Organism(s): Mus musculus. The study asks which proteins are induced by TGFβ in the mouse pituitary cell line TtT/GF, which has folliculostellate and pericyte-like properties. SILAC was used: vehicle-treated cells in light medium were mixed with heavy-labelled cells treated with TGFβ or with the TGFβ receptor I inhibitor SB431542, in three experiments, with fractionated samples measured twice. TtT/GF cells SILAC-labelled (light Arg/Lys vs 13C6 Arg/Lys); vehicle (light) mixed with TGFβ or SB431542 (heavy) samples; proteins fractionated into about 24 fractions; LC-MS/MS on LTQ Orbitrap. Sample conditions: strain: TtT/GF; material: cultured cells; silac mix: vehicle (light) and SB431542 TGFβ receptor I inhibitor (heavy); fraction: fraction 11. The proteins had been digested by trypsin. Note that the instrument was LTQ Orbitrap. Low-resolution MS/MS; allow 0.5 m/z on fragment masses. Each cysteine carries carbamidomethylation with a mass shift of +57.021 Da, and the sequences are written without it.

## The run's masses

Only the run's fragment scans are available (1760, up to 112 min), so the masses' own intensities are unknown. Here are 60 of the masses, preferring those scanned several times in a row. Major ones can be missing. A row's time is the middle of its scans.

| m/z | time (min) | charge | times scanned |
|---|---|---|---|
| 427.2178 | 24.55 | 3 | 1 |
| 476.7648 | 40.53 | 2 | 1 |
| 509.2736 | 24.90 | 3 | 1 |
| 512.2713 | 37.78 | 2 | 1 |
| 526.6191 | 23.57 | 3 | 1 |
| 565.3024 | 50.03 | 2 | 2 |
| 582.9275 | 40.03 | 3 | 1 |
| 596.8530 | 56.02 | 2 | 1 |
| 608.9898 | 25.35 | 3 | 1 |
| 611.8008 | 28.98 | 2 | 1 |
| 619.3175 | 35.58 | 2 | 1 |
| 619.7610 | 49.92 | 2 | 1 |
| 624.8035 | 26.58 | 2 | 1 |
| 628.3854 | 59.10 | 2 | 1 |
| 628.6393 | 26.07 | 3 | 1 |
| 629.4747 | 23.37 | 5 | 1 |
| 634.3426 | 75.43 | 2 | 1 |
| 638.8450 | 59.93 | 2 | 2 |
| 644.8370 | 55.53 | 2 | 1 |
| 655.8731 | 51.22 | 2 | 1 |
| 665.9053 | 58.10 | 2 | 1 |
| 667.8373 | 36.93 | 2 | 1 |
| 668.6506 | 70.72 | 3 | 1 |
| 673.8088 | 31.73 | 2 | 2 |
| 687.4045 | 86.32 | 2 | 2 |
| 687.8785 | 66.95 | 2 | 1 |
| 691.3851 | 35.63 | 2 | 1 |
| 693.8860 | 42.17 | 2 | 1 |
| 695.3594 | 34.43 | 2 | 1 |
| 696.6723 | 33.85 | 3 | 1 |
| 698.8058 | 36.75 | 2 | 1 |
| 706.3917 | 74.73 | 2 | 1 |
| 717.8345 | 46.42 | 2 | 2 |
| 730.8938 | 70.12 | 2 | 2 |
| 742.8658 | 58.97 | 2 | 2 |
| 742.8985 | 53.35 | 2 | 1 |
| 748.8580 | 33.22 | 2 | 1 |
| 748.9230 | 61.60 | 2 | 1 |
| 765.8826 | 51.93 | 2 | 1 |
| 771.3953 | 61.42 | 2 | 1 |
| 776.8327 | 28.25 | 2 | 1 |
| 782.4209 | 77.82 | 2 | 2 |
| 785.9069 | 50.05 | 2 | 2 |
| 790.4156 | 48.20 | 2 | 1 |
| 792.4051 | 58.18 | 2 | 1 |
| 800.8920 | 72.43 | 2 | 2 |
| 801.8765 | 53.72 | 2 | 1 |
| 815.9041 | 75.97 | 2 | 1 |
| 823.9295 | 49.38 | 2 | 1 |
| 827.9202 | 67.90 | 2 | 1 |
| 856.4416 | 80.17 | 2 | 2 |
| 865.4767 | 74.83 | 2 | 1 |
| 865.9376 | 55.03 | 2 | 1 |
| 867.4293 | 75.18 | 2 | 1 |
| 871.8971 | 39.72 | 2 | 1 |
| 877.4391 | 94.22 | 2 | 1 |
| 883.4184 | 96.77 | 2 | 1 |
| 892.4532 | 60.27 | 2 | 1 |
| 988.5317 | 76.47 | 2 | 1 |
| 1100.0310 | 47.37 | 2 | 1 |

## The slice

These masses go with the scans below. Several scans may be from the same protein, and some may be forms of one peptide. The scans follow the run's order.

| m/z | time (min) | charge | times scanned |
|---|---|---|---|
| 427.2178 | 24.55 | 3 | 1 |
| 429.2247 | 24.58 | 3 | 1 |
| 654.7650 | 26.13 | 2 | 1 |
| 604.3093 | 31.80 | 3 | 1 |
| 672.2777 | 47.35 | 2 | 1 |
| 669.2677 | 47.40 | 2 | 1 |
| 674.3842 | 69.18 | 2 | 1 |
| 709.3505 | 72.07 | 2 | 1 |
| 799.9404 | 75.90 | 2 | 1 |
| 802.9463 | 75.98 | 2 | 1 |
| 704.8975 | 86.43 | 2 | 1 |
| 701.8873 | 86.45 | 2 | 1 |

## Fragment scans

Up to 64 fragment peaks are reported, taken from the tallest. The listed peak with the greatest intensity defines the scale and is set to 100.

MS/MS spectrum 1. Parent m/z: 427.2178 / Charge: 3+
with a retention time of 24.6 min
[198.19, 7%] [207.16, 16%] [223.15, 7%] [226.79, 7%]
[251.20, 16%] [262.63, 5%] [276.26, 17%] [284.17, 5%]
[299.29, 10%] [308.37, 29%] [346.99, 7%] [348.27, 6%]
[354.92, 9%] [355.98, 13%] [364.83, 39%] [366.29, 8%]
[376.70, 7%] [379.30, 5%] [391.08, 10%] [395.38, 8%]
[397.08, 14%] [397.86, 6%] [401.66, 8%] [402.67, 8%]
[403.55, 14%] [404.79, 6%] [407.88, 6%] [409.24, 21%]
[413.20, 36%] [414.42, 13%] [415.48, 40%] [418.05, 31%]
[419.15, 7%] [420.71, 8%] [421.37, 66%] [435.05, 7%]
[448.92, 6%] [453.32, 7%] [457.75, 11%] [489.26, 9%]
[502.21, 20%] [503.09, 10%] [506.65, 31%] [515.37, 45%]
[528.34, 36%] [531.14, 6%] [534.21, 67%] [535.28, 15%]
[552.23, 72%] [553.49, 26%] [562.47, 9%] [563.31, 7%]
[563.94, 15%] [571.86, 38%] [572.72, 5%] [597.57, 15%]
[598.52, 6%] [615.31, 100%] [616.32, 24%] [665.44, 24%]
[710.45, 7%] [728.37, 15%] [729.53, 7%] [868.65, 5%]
Proposed sequence: HLDSVLSDHTR - 0.99
Fragment ions: {"276.26": "y2", "413.20": "y3", "207.16": "y3^2", "528.34": "y4", "615.31": "y5", "308.37": "y5^2", "728.37": "y6", "364.83": "y6^2", "457.75": "y8^2", "515.37": "y9^2", "571.86": "y10^2", "251.20": "b2", "366.29": "b3", "453.32": "b4", "552.23": "b5", "665.44": "b6", "376.70": "b7^2", "553.49": "b10^2", "299.29": "y5-18^2", "348.27": "b3-18", "223.15": "a2", "421.37": "precursor-18^3", "616.32": "y5 M+1", "729.53": "y6 M+1"}

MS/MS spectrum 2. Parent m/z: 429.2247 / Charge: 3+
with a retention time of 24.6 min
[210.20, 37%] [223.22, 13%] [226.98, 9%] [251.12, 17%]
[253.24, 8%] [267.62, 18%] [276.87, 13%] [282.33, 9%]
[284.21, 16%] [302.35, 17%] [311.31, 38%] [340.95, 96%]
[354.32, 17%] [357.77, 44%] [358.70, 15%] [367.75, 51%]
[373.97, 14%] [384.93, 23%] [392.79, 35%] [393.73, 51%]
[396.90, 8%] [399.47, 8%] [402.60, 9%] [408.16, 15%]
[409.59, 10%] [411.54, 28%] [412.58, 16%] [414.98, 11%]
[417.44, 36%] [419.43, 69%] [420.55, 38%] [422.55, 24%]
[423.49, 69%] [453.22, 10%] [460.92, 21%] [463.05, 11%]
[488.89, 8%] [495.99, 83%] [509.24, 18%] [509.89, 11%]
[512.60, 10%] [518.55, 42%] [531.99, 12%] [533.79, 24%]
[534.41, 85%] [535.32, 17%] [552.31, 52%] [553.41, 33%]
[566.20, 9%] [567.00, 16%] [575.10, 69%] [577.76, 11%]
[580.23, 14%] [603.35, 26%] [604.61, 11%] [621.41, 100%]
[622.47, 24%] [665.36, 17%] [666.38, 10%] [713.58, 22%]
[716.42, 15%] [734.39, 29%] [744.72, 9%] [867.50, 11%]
Relative to scan 1, the neutral mass is about 6.02 Da heavier. Recurring here: scan 1's b2, b4, b5 and b6. Shifted by that mass, divided by the ion's charge: scan 1's y2 to 282.33, y3 to 419.43, y3^2 to 210.20, y4 to 534.41, y5 to 621.41.
Proposed sequence: HLDSVLSDHTR(+6.02) - 0.99
Fragment ions: {"282.33": "y2", "419.43": "y3", "210.20": "y3^2", "534.41": "y4", "621.41": "y5", "311.31": "y5^2", "734.39": "y6", "367.75": "y6^2", "417.44": "y7^2", "460.92": "y8^2", "518.55": "y9^2", "575.10": "y10^2", "251.12": "b2", "453.22": "b4", "552.31": "b5", "276.87": "b5^2", "665.36": "b6", "867.50": "b8", "223.22": "a2", "423.49": "precursor-18^3", "535.32": "y4 M+1", "622.47": "y5 M+1"}

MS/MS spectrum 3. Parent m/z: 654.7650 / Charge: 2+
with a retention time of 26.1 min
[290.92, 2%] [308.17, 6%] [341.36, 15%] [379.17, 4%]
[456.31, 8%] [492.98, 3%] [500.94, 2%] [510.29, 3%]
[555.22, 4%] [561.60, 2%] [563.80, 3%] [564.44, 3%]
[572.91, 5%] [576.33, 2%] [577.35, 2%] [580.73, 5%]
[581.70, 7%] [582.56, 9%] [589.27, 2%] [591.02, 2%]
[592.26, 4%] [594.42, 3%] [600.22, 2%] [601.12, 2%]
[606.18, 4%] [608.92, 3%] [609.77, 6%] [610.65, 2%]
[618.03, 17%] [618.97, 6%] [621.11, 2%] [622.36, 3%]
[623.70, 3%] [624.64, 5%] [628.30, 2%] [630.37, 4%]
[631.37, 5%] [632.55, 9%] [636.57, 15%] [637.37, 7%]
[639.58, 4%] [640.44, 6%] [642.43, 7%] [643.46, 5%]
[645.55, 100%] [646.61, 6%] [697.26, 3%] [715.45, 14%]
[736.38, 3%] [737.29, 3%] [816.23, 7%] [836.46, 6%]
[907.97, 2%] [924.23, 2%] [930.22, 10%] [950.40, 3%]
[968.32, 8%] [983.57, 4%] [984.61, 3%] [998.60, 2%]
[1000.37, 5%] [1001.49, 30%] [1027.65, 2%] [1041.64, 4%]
Proposed sequence: FCANTCVDCR(+6.02) - 0.99
Fragment ions: {"341.36": "y2", "456.31": "y3", "555.22": "y4", "715.45": "y5", "930.22": "y7", "1001.49": "y8", "308.17": "b2", "379.17": "b3", "594.42": "b5", "968.32": "b8", "697.26": "y5-18", "576.33": "b5-18", "577.35": "b5-17", "736.38": "b6-18", "737.29": "b6-17", "836.46": "b7-17", "950.40": "b8-18", "645.55": "precursor-18^2"}

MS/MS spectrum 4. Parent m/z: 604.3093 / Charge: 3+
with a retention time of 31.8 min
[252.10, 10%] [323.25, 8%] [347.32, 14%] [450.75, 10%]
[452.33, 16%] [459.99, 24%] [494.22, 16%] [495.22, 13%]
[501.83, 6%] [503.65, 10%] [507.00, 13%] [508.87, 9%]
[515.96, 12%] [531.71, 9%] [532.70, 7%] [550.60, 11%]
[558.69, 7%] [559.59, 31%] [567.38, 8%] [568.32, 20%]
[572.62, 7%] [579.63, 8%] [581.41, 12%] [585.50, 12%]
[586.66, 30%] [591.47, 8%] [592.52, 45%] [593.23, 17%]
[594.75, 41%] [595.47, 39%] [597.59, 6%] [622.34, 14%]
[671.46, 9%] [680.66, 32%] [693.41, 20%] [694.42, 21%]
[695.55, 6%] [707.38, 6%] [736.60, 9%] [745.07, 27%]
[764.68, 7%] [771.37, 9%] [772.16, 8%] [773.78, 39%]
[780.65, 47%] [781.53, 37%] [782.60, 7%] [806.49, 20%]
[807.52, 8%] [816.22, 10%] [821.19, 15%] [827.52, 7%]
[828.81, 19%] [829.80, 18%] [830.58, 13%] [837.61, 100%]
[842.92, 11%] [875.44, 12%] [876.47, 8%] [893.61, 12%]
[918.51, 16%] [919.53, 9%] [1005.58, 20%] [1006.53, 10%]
Proposed sequence: HNNQQALSHSIEEGLK(+6.02) - 0.99
Fragment ions: {"323.25": "y3", "452.33": "y4", "581.41": "y5", "694.42": "y6", "918.51": "y8", "459.99": "y8^2", "1005.58": "y9", "503.65": "y9^2", "595.47": "y11^2", "780.65": "y14^2", "837.61": "y15^2", "558.69": "y15^3", "252.10": "b2", "494.22": "b4", "622.34": "b5", "693.41": "b6", "347.32": "b6^2", "806.49": "b7", "893.61": "b8", "559.59": "b10^2", "680.66": "b12^2", "745.07": "b13^2", "773.78": "b14^2", "875.44": "b8-18", "671.46": "b12-18^2", "695.55": "y6 M+1", "807.52": "b7 M+1", "876.47": "b8-18 M+1", "919.53": "y8 M+1", "1006.53": "y9 M+1"}

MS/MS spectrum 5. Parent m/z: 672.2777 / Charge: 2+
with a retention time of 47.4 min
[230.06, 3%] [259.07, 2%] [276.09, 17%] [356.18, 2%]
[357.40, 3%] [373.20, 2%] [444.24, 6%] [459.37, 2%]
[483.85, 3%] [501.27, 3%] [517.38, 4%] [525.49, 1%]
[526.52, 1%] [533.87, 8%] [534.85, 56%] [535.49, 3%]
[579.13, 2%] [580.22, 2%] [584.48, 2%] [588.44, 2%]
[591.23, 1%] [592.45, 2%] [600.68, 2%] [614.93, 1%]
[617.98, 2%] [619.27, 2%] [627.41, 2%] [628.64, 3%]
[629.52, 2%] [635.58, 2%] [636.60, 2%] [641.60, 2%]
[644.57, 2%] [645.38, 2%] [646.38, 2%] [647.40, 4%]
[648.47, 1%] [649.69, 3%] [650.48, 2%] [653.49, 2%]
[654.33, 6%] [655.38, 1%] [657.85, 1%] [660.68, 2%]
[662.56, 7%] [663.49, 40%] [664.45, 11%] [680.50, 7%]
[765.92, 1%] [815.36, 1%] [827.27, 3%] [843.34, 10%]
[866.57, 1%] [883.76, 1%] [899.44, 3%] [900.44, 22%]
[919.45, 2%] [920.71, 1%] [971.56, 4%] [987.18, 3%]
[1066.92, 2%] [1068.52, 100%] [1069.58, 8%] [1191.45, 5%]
Proposed sequence: CDPAGYYCGFK(+6.02) - 0.99
Fragment ions: {"357.40": "y3", "517.38": "y4", "680.50": "y5", "843.34": "y6", "900.44": "y7", "971.56": "y8", "1068.52": "y9", "534.85": "y9^2", "592.45": "y10^2", "276.09": "b2", "373.20": "b3", "444.24": "b4", "501.27": "b5", "827.27": "b7", "987.18": "b8", "1191.45": "b10", "663.49": "precursor-18^2", "1069.58": "y9 M+1"}

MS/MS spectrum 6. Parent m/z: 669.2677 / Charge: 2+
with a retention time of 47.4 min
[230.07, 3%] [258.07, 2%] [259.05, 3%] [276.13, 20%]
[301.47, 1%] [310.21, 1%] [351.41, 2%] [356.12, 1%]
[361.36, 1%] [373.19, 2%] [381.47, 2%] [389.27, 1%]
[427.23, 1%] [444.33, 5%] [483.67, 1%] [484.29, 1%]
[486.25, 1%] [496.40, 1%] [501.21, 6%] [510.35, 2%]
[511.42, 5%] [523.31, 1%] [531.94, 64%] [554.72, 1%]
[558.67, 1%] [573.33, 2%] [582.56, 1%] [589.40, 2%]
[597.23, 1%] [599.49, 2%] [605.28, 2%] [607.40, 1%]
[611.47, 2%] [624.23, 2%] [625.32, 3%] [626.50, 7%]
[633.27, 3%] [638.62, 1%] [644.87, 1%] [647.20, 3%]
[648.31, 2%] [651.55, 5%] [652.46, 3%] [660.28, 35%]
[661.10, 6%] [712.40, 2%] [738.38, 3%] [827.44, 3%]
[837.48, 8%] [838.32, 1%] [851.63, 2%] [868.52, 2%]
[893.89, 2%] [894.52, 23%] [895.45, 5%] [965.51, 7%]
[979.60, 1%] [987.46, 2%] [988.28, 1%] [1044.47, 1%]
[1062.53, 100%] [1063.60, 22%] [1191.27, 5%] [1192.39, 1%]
Compared with scan 5, this peptide measures about 6.02 Da lighter. Shared peaks include that scan's b2, b4, b5, b7 and b8. Shifted by that mass: that scan's y3 to 351.41, y4 to 511.42, y6 to 837.48, y7 to 894.52, y8 to 965.51.
Proposed sequence: CDPAGYYCGFK - 0.99
Fragment ions: {"351.41": "y3", "511.42": "y4", "837.48": "y6", "894.52": "y7", "965.51": "y8", "1062.53": "y9", "531.94": "y9^2", "276.13": "b2", "444.33": "b4", "501.21": "b5", "827.44": "b7", "987.46": "b8", "660.28": "precursor-18^2", "838.32": "y6 M+1", "895.45": "y7 M+1", "988.28": "b8 M+1", "1063.60": "y9 M+1"}

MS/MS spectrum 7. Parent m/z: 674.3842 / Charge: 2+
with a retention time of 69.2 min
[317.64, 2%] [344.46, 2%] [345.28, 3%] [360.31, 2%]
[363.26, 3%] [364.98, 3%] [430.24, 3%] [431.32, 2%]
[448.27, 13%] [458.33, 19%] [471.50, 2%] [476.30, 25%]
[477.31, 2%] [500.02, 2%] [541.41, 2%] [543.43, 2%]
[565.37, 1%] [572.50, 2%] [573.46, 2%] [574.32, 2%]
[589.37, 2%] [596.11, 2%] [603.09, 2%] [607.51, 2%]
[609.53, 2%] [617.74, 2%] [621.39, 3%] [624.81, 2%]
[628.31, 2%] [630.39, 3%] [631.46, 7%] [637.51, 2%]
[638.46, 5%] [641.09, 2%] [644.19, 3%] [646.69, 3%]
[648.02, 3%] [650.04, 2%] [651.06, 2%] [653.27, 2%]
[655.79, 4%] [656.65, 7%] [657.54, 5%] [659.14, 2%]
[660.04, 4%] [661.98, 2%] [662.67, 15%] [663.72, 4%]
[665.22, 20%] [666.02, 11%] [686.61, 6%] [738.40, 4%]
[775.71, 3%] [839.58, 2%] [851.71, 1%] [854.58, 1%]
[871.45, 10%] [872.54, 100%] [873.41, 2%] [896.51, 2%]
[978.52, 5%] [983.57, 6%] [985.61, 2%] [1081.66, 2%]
Proposed sequence: FGSAIPIPSLPDK(+6.02) - 0.99
Fragment ions: {"872.54": "y8", "985.61": "y9", "363.26": "b4", "476.30": "b5", "573.46": "b6", "983.57": "b10", "345.28": "b4-18", "458.33": "b5-18", "448.27": "a5", "665.22": "precursor-18^2", "477.31": "b5 M+1", "873.41": "y8 M+1"}

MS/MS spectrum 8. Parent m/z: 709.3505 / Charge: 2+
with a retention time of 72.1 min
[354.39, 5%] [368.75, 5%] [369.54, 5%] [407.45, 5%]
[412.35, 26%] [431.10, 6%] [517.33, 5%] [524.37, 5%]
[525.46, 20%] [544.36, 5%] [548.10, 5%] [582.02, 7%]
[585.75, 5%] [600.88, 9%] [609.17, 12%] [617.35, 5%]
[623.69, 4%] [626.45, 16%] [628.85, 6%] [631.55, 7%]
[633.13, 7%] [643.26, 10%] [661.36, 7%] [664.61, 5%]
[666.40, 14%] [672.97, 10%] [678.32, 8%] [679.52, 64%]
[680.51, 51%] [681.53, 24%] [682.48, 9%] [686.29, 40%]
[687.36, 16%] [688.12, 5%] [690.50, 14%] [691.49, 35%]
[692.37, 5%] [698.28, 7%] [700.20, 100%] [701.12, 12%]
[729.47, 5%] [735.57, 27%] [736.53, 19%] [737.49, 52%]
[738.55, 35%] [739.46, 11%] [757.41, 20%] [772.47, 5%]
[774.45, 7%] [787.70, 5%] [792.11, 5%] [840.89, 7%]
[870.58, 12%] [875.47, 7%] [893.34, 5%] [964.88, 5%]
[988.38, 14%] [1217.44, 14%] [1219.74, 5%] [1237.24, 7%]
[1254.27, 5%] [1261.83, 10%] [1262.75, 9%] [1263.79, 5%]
Proposed sequence: TVTDMLMTICAR(+6.02) - 0.99
Fragment ions: {"412.35": "y3", "525.46": "y4", "626.45": "y5", "757.41": "y6", "870.58": "y7", "1217.44": "y10", "661.36": "b6", "893.34": "b8", "643.26": "b6-18", "774.45": "b7-18", "875.47": "b8-18", "1219.74": "b11-18", "700.20": "precursor-18^2"}

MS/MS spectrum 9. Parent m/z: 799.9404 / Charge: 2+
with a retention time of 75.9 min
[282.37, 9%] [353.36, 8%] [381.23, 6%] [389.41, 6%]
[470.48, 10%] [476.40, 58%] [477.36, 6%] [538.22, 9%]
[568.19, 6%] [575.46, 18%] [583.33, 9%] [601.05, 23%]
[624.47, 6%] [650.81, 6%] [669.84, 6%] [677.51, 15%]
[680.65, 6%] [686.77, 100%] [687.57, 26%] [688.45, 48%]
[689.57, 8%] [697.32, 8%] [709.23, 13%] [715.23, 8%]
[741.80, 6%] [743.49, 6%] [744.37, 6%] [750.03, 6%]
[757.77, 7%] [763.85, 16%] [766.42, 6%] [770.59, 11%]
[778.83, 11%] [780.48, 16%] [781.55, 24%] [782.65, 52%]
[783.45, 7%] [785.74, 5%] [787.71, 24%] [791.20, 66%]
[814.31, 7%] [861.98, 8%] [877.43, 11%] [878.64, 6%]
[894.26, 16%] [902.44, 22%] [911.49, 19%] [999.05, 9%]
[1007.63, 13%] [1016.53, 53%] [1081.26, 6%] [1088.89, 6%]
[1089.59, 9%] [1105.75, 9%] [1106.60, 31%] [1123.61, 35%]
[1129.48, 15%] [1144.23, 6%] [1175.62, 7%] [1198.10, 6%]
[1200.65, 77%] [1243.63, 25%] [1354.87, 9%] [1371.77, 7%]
Proposed sequence: LNQNLNDVLVSLEK - 0.99
Fragment ions: {"389.41": "y3", "476.40": "y4", "575.46": "y5", "688.45": "y6", "787.71": "y7", "902.44": "y8", "1016.53": "y9", "1129.48": "y10", "1243.63": "y11", "1371.77": "y12", "686.77": "y12^2", "743.49": "y13^2", "470.48": "b4", "583.33": "b5", "697.32": "b6", "911.49": "b8", "1123.61": "b10", "677.51": "y12-18^2", "1007.63": "b9-17", "1105.75": "b10-18", "1106.60": "b10-17", "791.20": "precursor-18^2", "477.36": "y4 M+1", "689.57": "y6 M+1"}

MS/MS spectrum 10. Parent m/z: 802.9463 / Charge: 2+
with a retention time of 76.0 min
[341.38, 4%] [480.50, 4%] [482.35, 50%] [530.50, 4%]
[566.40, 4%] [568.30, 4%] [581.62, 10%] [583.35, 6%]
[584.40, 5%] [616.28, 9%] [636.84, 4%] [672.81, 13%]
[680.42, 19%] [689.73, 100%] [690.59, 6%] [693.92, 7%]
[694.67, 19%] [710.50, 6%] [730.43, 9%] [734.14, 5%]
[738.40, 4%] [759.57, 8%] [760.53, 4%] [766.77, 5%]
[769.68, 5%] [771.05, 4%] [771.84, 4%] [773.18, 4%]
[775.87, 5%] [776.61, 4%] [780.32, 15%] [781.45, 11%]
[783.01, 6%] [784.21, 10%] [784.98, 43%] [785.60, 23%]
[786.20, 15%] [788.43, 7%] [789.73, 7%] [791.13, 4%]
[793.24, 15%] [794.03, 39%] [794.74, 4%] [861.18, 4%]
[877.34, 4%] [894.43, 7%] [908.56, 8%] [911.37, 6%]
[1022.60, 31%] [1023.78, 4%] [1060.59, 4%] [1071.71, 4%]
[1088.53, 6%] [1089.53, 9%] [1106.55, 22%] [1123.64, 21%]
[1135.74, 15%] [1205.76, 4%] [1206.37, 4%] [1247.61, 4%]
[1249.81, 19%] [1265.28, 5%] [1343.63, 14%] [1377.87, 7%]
Against scan 9, this peptide measures about 6.01 Da heavier. Shared peaks include that scan's b5, b8 and b10. Moved by the same mass: that scan's y4 to 482.35, y6 to 694.67, y8 to 908.56, y9 to 1022.60, y10 to 1135.74.
Proposed sequence: LNQNLNDVLVSLEK(+6.02) - 0.90
Fragment ions: {"482.35": "y4", "694.67": "y6", "908.56": "y8", "1022.60": "y9", "1135.74": "y10", "1249.81": "y11", "1377.87": "y12", "689.73": "y12^2", "583.35": "b5", "911.37": "b8", "1123.64": "b10", "776.61": "y7-17", "566.40": "b5-17", "680.42": "b6-17", "894.43": "b8-17", "1106.55": "b10-17", "794.03": "precursor-18^2", "1023.78": "y9 M+1"}

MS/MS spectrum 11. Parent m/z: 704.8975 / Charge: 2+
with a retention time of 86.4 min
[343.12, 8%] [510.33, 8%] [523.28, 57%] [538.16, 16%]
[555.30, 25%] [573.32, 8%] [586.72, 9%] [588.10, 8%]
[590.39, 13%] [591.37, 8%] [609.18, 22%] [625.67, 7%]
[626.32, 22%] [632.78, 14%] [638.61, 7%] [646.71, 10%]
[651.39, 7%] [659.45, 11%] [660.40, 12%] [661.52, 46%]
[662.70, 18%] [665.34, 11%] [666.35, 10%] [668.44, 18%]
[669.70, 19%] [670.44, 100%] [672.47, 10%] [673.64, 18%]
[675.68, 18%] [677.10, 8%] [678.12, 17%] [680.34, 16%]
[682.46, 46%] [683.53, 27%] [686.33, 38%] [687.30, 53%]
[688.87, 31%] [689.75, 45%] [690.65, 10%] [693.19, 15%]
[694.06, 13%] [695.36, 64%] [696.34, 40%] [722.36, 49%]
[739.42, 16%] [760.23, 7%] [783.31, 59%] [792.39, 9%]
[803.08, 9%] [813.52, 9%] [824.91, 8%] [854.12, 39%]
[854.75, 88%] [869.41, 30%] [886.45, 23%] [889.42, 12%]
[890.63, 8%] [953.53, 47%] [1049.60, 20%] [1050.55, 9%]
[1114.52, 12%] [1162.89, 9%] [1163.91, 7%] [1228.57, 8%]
Proposed sequence: LDNLVAIFDINR(+6.02) - 0.99
Fragment ions: {"523.28": "y4", "670.44": "y5", "783.31": "y6", "953.53": "y8", "343.12": "b3", "555.30": "b5", "626.32": "b6", "739.42": "b7", "886.45": "b8", "1114.52": "b10", "1228.57": "b11", "1049.60": "y9-17", "722.36": "b7-17", "869.41": "b8-17", "1050.55": "y9-17 M+1"}

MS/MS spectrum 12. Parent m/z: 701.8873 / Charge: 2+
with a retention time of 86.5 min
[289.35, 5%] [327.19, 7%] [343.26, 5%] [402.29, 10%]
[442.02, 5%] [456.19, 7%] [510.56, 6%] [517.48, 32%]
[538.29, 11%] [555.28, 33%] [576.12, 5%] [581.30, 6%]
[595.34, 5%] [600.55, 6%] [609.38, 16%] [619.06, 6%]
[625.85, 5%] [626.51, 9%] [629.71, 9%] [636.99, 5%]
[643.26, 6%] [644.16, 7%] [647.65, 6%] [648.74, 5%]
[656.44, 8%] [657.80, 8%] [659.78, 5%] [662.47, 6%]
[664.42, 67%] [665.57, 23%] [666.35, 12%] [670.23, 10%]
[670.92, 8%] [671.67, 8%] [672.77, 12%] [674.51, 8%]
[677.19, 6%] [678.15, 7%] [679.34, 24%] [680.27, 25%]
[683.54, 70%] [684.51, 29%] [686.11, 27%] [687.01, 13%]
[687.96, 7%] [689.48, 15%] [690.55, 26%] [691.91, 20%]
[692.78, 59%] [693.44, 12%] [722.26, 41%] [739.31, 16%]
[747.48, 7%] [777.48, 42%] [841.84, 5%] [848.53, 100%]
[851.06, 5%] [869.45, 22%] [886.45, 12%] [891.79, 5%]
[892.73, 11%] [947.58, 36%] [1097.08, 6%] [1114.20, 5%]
Relative to scan 11, this peptide measures about 6.02 Da lighter. Recurring here: that scan's b3, b5, b6, b7 and b8. Moved by the same mass: that scan's y4 to 517.48, y5 to 664.42, y6 to 777.48, y8 to 947.58.
Proposed sequence: LDNLVAIFDINR - 0.99
Fragment ions: {"289.35": "y2", "402.29": "y3", "517.48": "y4", "664.42": "y5", "777.48": "y6", "848.53": "y7", "947.58": "y8", "343.26": "b3", "456.19": "b4", "555.28": "b5", "626.51": "b6", "739.31": "b7", "886.45": "b8", "538.29": "b5-17", "609.38": "b6-17", "869.45": "b8-17", "692.78": "precursor-18^2", "665.57": "y5 M+1"}

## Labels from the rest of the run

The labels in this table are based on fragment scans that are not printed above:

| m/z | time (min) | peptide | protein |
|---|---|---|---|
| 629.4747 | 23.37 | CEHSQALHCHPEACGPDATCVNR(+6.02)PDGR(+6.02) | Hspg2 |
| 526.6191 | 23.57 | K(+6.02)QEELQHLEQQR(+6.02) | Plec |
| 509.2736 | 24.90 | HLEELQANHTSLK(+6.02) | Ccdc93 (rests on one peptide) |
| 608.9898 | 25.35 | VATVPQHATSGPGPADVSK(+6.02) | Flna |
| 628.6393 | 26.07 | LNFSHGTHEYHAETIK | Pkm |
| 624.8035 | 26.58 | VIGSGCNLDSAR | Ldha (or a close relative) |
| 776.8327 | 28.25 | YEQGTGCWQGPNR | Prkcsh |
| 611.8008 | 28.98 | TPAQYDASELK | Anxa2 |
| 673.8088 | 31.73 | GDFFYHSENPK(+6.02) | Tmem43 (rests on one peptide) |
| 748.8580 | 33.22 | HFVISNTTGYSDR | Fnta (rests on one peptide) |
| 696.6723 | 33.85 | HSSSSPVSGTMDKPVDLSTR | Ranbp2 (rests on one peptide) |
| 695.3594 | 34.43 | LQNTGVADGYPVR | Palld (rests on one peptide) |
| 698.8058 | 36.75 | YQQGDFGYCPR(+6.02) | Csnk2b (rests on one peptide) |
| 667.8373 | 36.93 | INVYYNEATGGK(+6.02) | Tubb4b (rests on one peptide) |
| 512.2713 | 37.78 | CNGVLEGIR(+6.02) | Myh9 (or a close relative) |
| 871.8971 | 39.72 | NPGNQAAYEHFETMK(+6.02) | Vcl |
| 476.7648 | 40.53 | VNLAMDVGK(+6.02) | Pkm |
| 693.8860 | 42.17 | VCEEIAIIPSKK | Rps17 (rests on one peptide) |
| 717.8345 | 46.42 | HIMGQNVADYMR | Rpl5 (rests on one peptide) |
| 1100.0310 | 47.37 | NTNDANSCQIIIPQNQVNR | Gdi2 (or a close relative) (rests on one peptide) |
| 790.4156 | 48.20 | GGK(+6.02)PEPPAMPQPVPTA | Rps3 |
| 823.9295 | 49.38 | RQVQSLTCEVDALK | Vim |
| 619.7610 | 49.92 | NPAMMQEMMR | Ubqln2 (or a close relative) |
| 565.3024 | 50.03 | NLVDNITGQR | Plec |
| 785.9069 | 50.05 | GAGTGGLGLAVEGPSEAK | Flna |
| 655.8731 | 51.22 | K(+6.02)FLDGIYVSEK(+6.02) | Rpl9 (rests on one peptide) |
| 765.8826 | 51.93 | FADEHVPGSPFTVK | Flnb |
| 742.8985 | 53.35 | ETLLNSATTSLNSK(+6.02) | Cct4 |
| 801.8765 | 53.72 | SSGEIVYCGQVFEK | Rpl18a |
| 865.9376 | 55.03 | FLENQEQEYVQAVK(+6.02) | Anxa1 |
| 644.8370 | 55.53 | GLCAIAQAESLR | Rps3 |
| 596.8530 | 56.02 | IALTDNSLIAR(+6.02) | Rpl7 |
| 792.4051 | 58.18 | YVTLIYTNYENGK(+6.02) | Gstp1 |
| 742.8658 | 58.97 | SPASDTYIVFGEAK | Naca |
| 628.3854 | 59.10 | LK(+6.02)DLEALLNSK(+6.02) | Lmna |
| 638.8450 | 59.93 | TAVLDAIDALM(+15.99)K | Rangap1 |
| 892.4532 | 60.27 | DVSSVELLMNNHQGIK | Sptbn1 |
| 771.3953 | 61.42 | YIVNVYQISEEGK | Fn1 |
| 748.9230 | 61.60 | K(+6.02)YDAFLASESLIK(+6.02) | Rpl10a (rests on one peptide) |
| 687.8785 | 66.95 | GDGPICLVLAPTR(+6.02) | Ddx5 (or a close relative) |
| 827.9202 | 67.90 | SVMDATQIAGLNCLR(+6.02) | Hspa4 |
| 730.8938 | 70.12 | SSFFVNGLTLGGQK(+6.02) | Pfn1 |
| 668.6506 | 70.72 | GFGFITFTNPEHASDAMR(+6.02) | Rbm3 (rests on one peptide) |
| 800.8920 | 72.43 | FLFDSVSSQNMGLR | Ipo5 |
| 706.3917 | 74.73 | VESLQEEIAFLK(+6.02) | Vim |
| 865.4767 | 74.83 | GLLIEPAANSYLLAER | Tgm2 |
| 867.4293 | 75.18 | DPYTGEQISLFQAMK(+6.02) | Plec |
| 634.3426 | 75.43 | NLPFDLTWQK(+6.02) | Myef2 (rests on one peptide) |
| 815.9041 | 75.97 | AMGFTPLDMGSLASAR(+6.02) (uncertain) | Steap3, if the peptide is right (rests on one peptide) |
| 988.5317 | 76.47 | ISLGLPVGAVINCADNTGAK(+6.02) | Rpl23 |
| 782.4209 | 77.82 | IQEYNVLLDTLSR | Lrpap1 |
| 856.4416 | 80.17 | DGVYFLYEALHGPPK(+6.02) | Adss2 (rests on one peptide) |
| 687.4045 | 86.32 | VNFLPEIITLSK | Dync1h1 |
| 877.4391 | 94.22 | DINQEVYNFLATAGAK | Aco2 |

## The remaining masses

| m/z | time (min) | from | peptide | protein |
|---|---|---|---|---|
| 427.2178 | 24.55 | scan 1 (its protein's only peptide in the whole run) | HLDSVLSDHTR | Washc4 (rests on one peptide) |
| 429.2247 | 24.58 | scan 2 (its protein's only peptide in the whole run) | HLDSVLSDHTR(+6.02) | Washc4 (rests on one peptide) |
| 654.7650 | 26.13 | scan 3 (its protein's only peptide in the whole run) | FCANTCVDCR(+6.02) | Fhl1 (rests on one peptide) |
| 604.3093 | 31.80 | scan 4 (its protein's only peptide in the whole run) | HNNQQALSHSIEEGLK(+6.02) | Rnf2 (rests on one peptide) |
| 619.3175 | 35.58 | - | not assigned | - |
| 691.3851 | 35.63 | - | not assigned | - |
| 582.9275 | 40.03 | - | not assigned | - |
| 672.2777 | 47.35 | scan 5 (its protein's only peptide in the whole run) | CDPAGYYCGFK(+6.02) | Psma6 (rests on one peptide) |
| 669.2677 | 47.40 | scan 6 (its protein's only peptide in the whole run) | CDPAGYYCGFK | Psma6 (rests on one peptide) |
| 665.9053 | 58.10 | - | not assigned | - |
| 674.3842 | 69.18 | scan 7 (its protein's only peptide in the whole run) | FGSAIPIPSLPDK(+6.02) | Snx9 (rests on one peptide) |
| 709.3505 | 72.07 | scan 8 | TVTDMLMTICAR(+6.02) | Tln1 |
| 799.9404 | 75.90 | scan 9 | LNQNLNDVLVSLEK | Bin1 |
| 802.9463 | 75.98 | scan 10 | LNQNLNDVLVSLEK(+6.02) | Bin1 |
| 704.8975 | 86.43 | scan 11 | LDNLVAIFDINR(+6.02) | Tkt |
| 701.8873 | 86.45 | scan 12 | LDNLVAIFDINR | Tkt |
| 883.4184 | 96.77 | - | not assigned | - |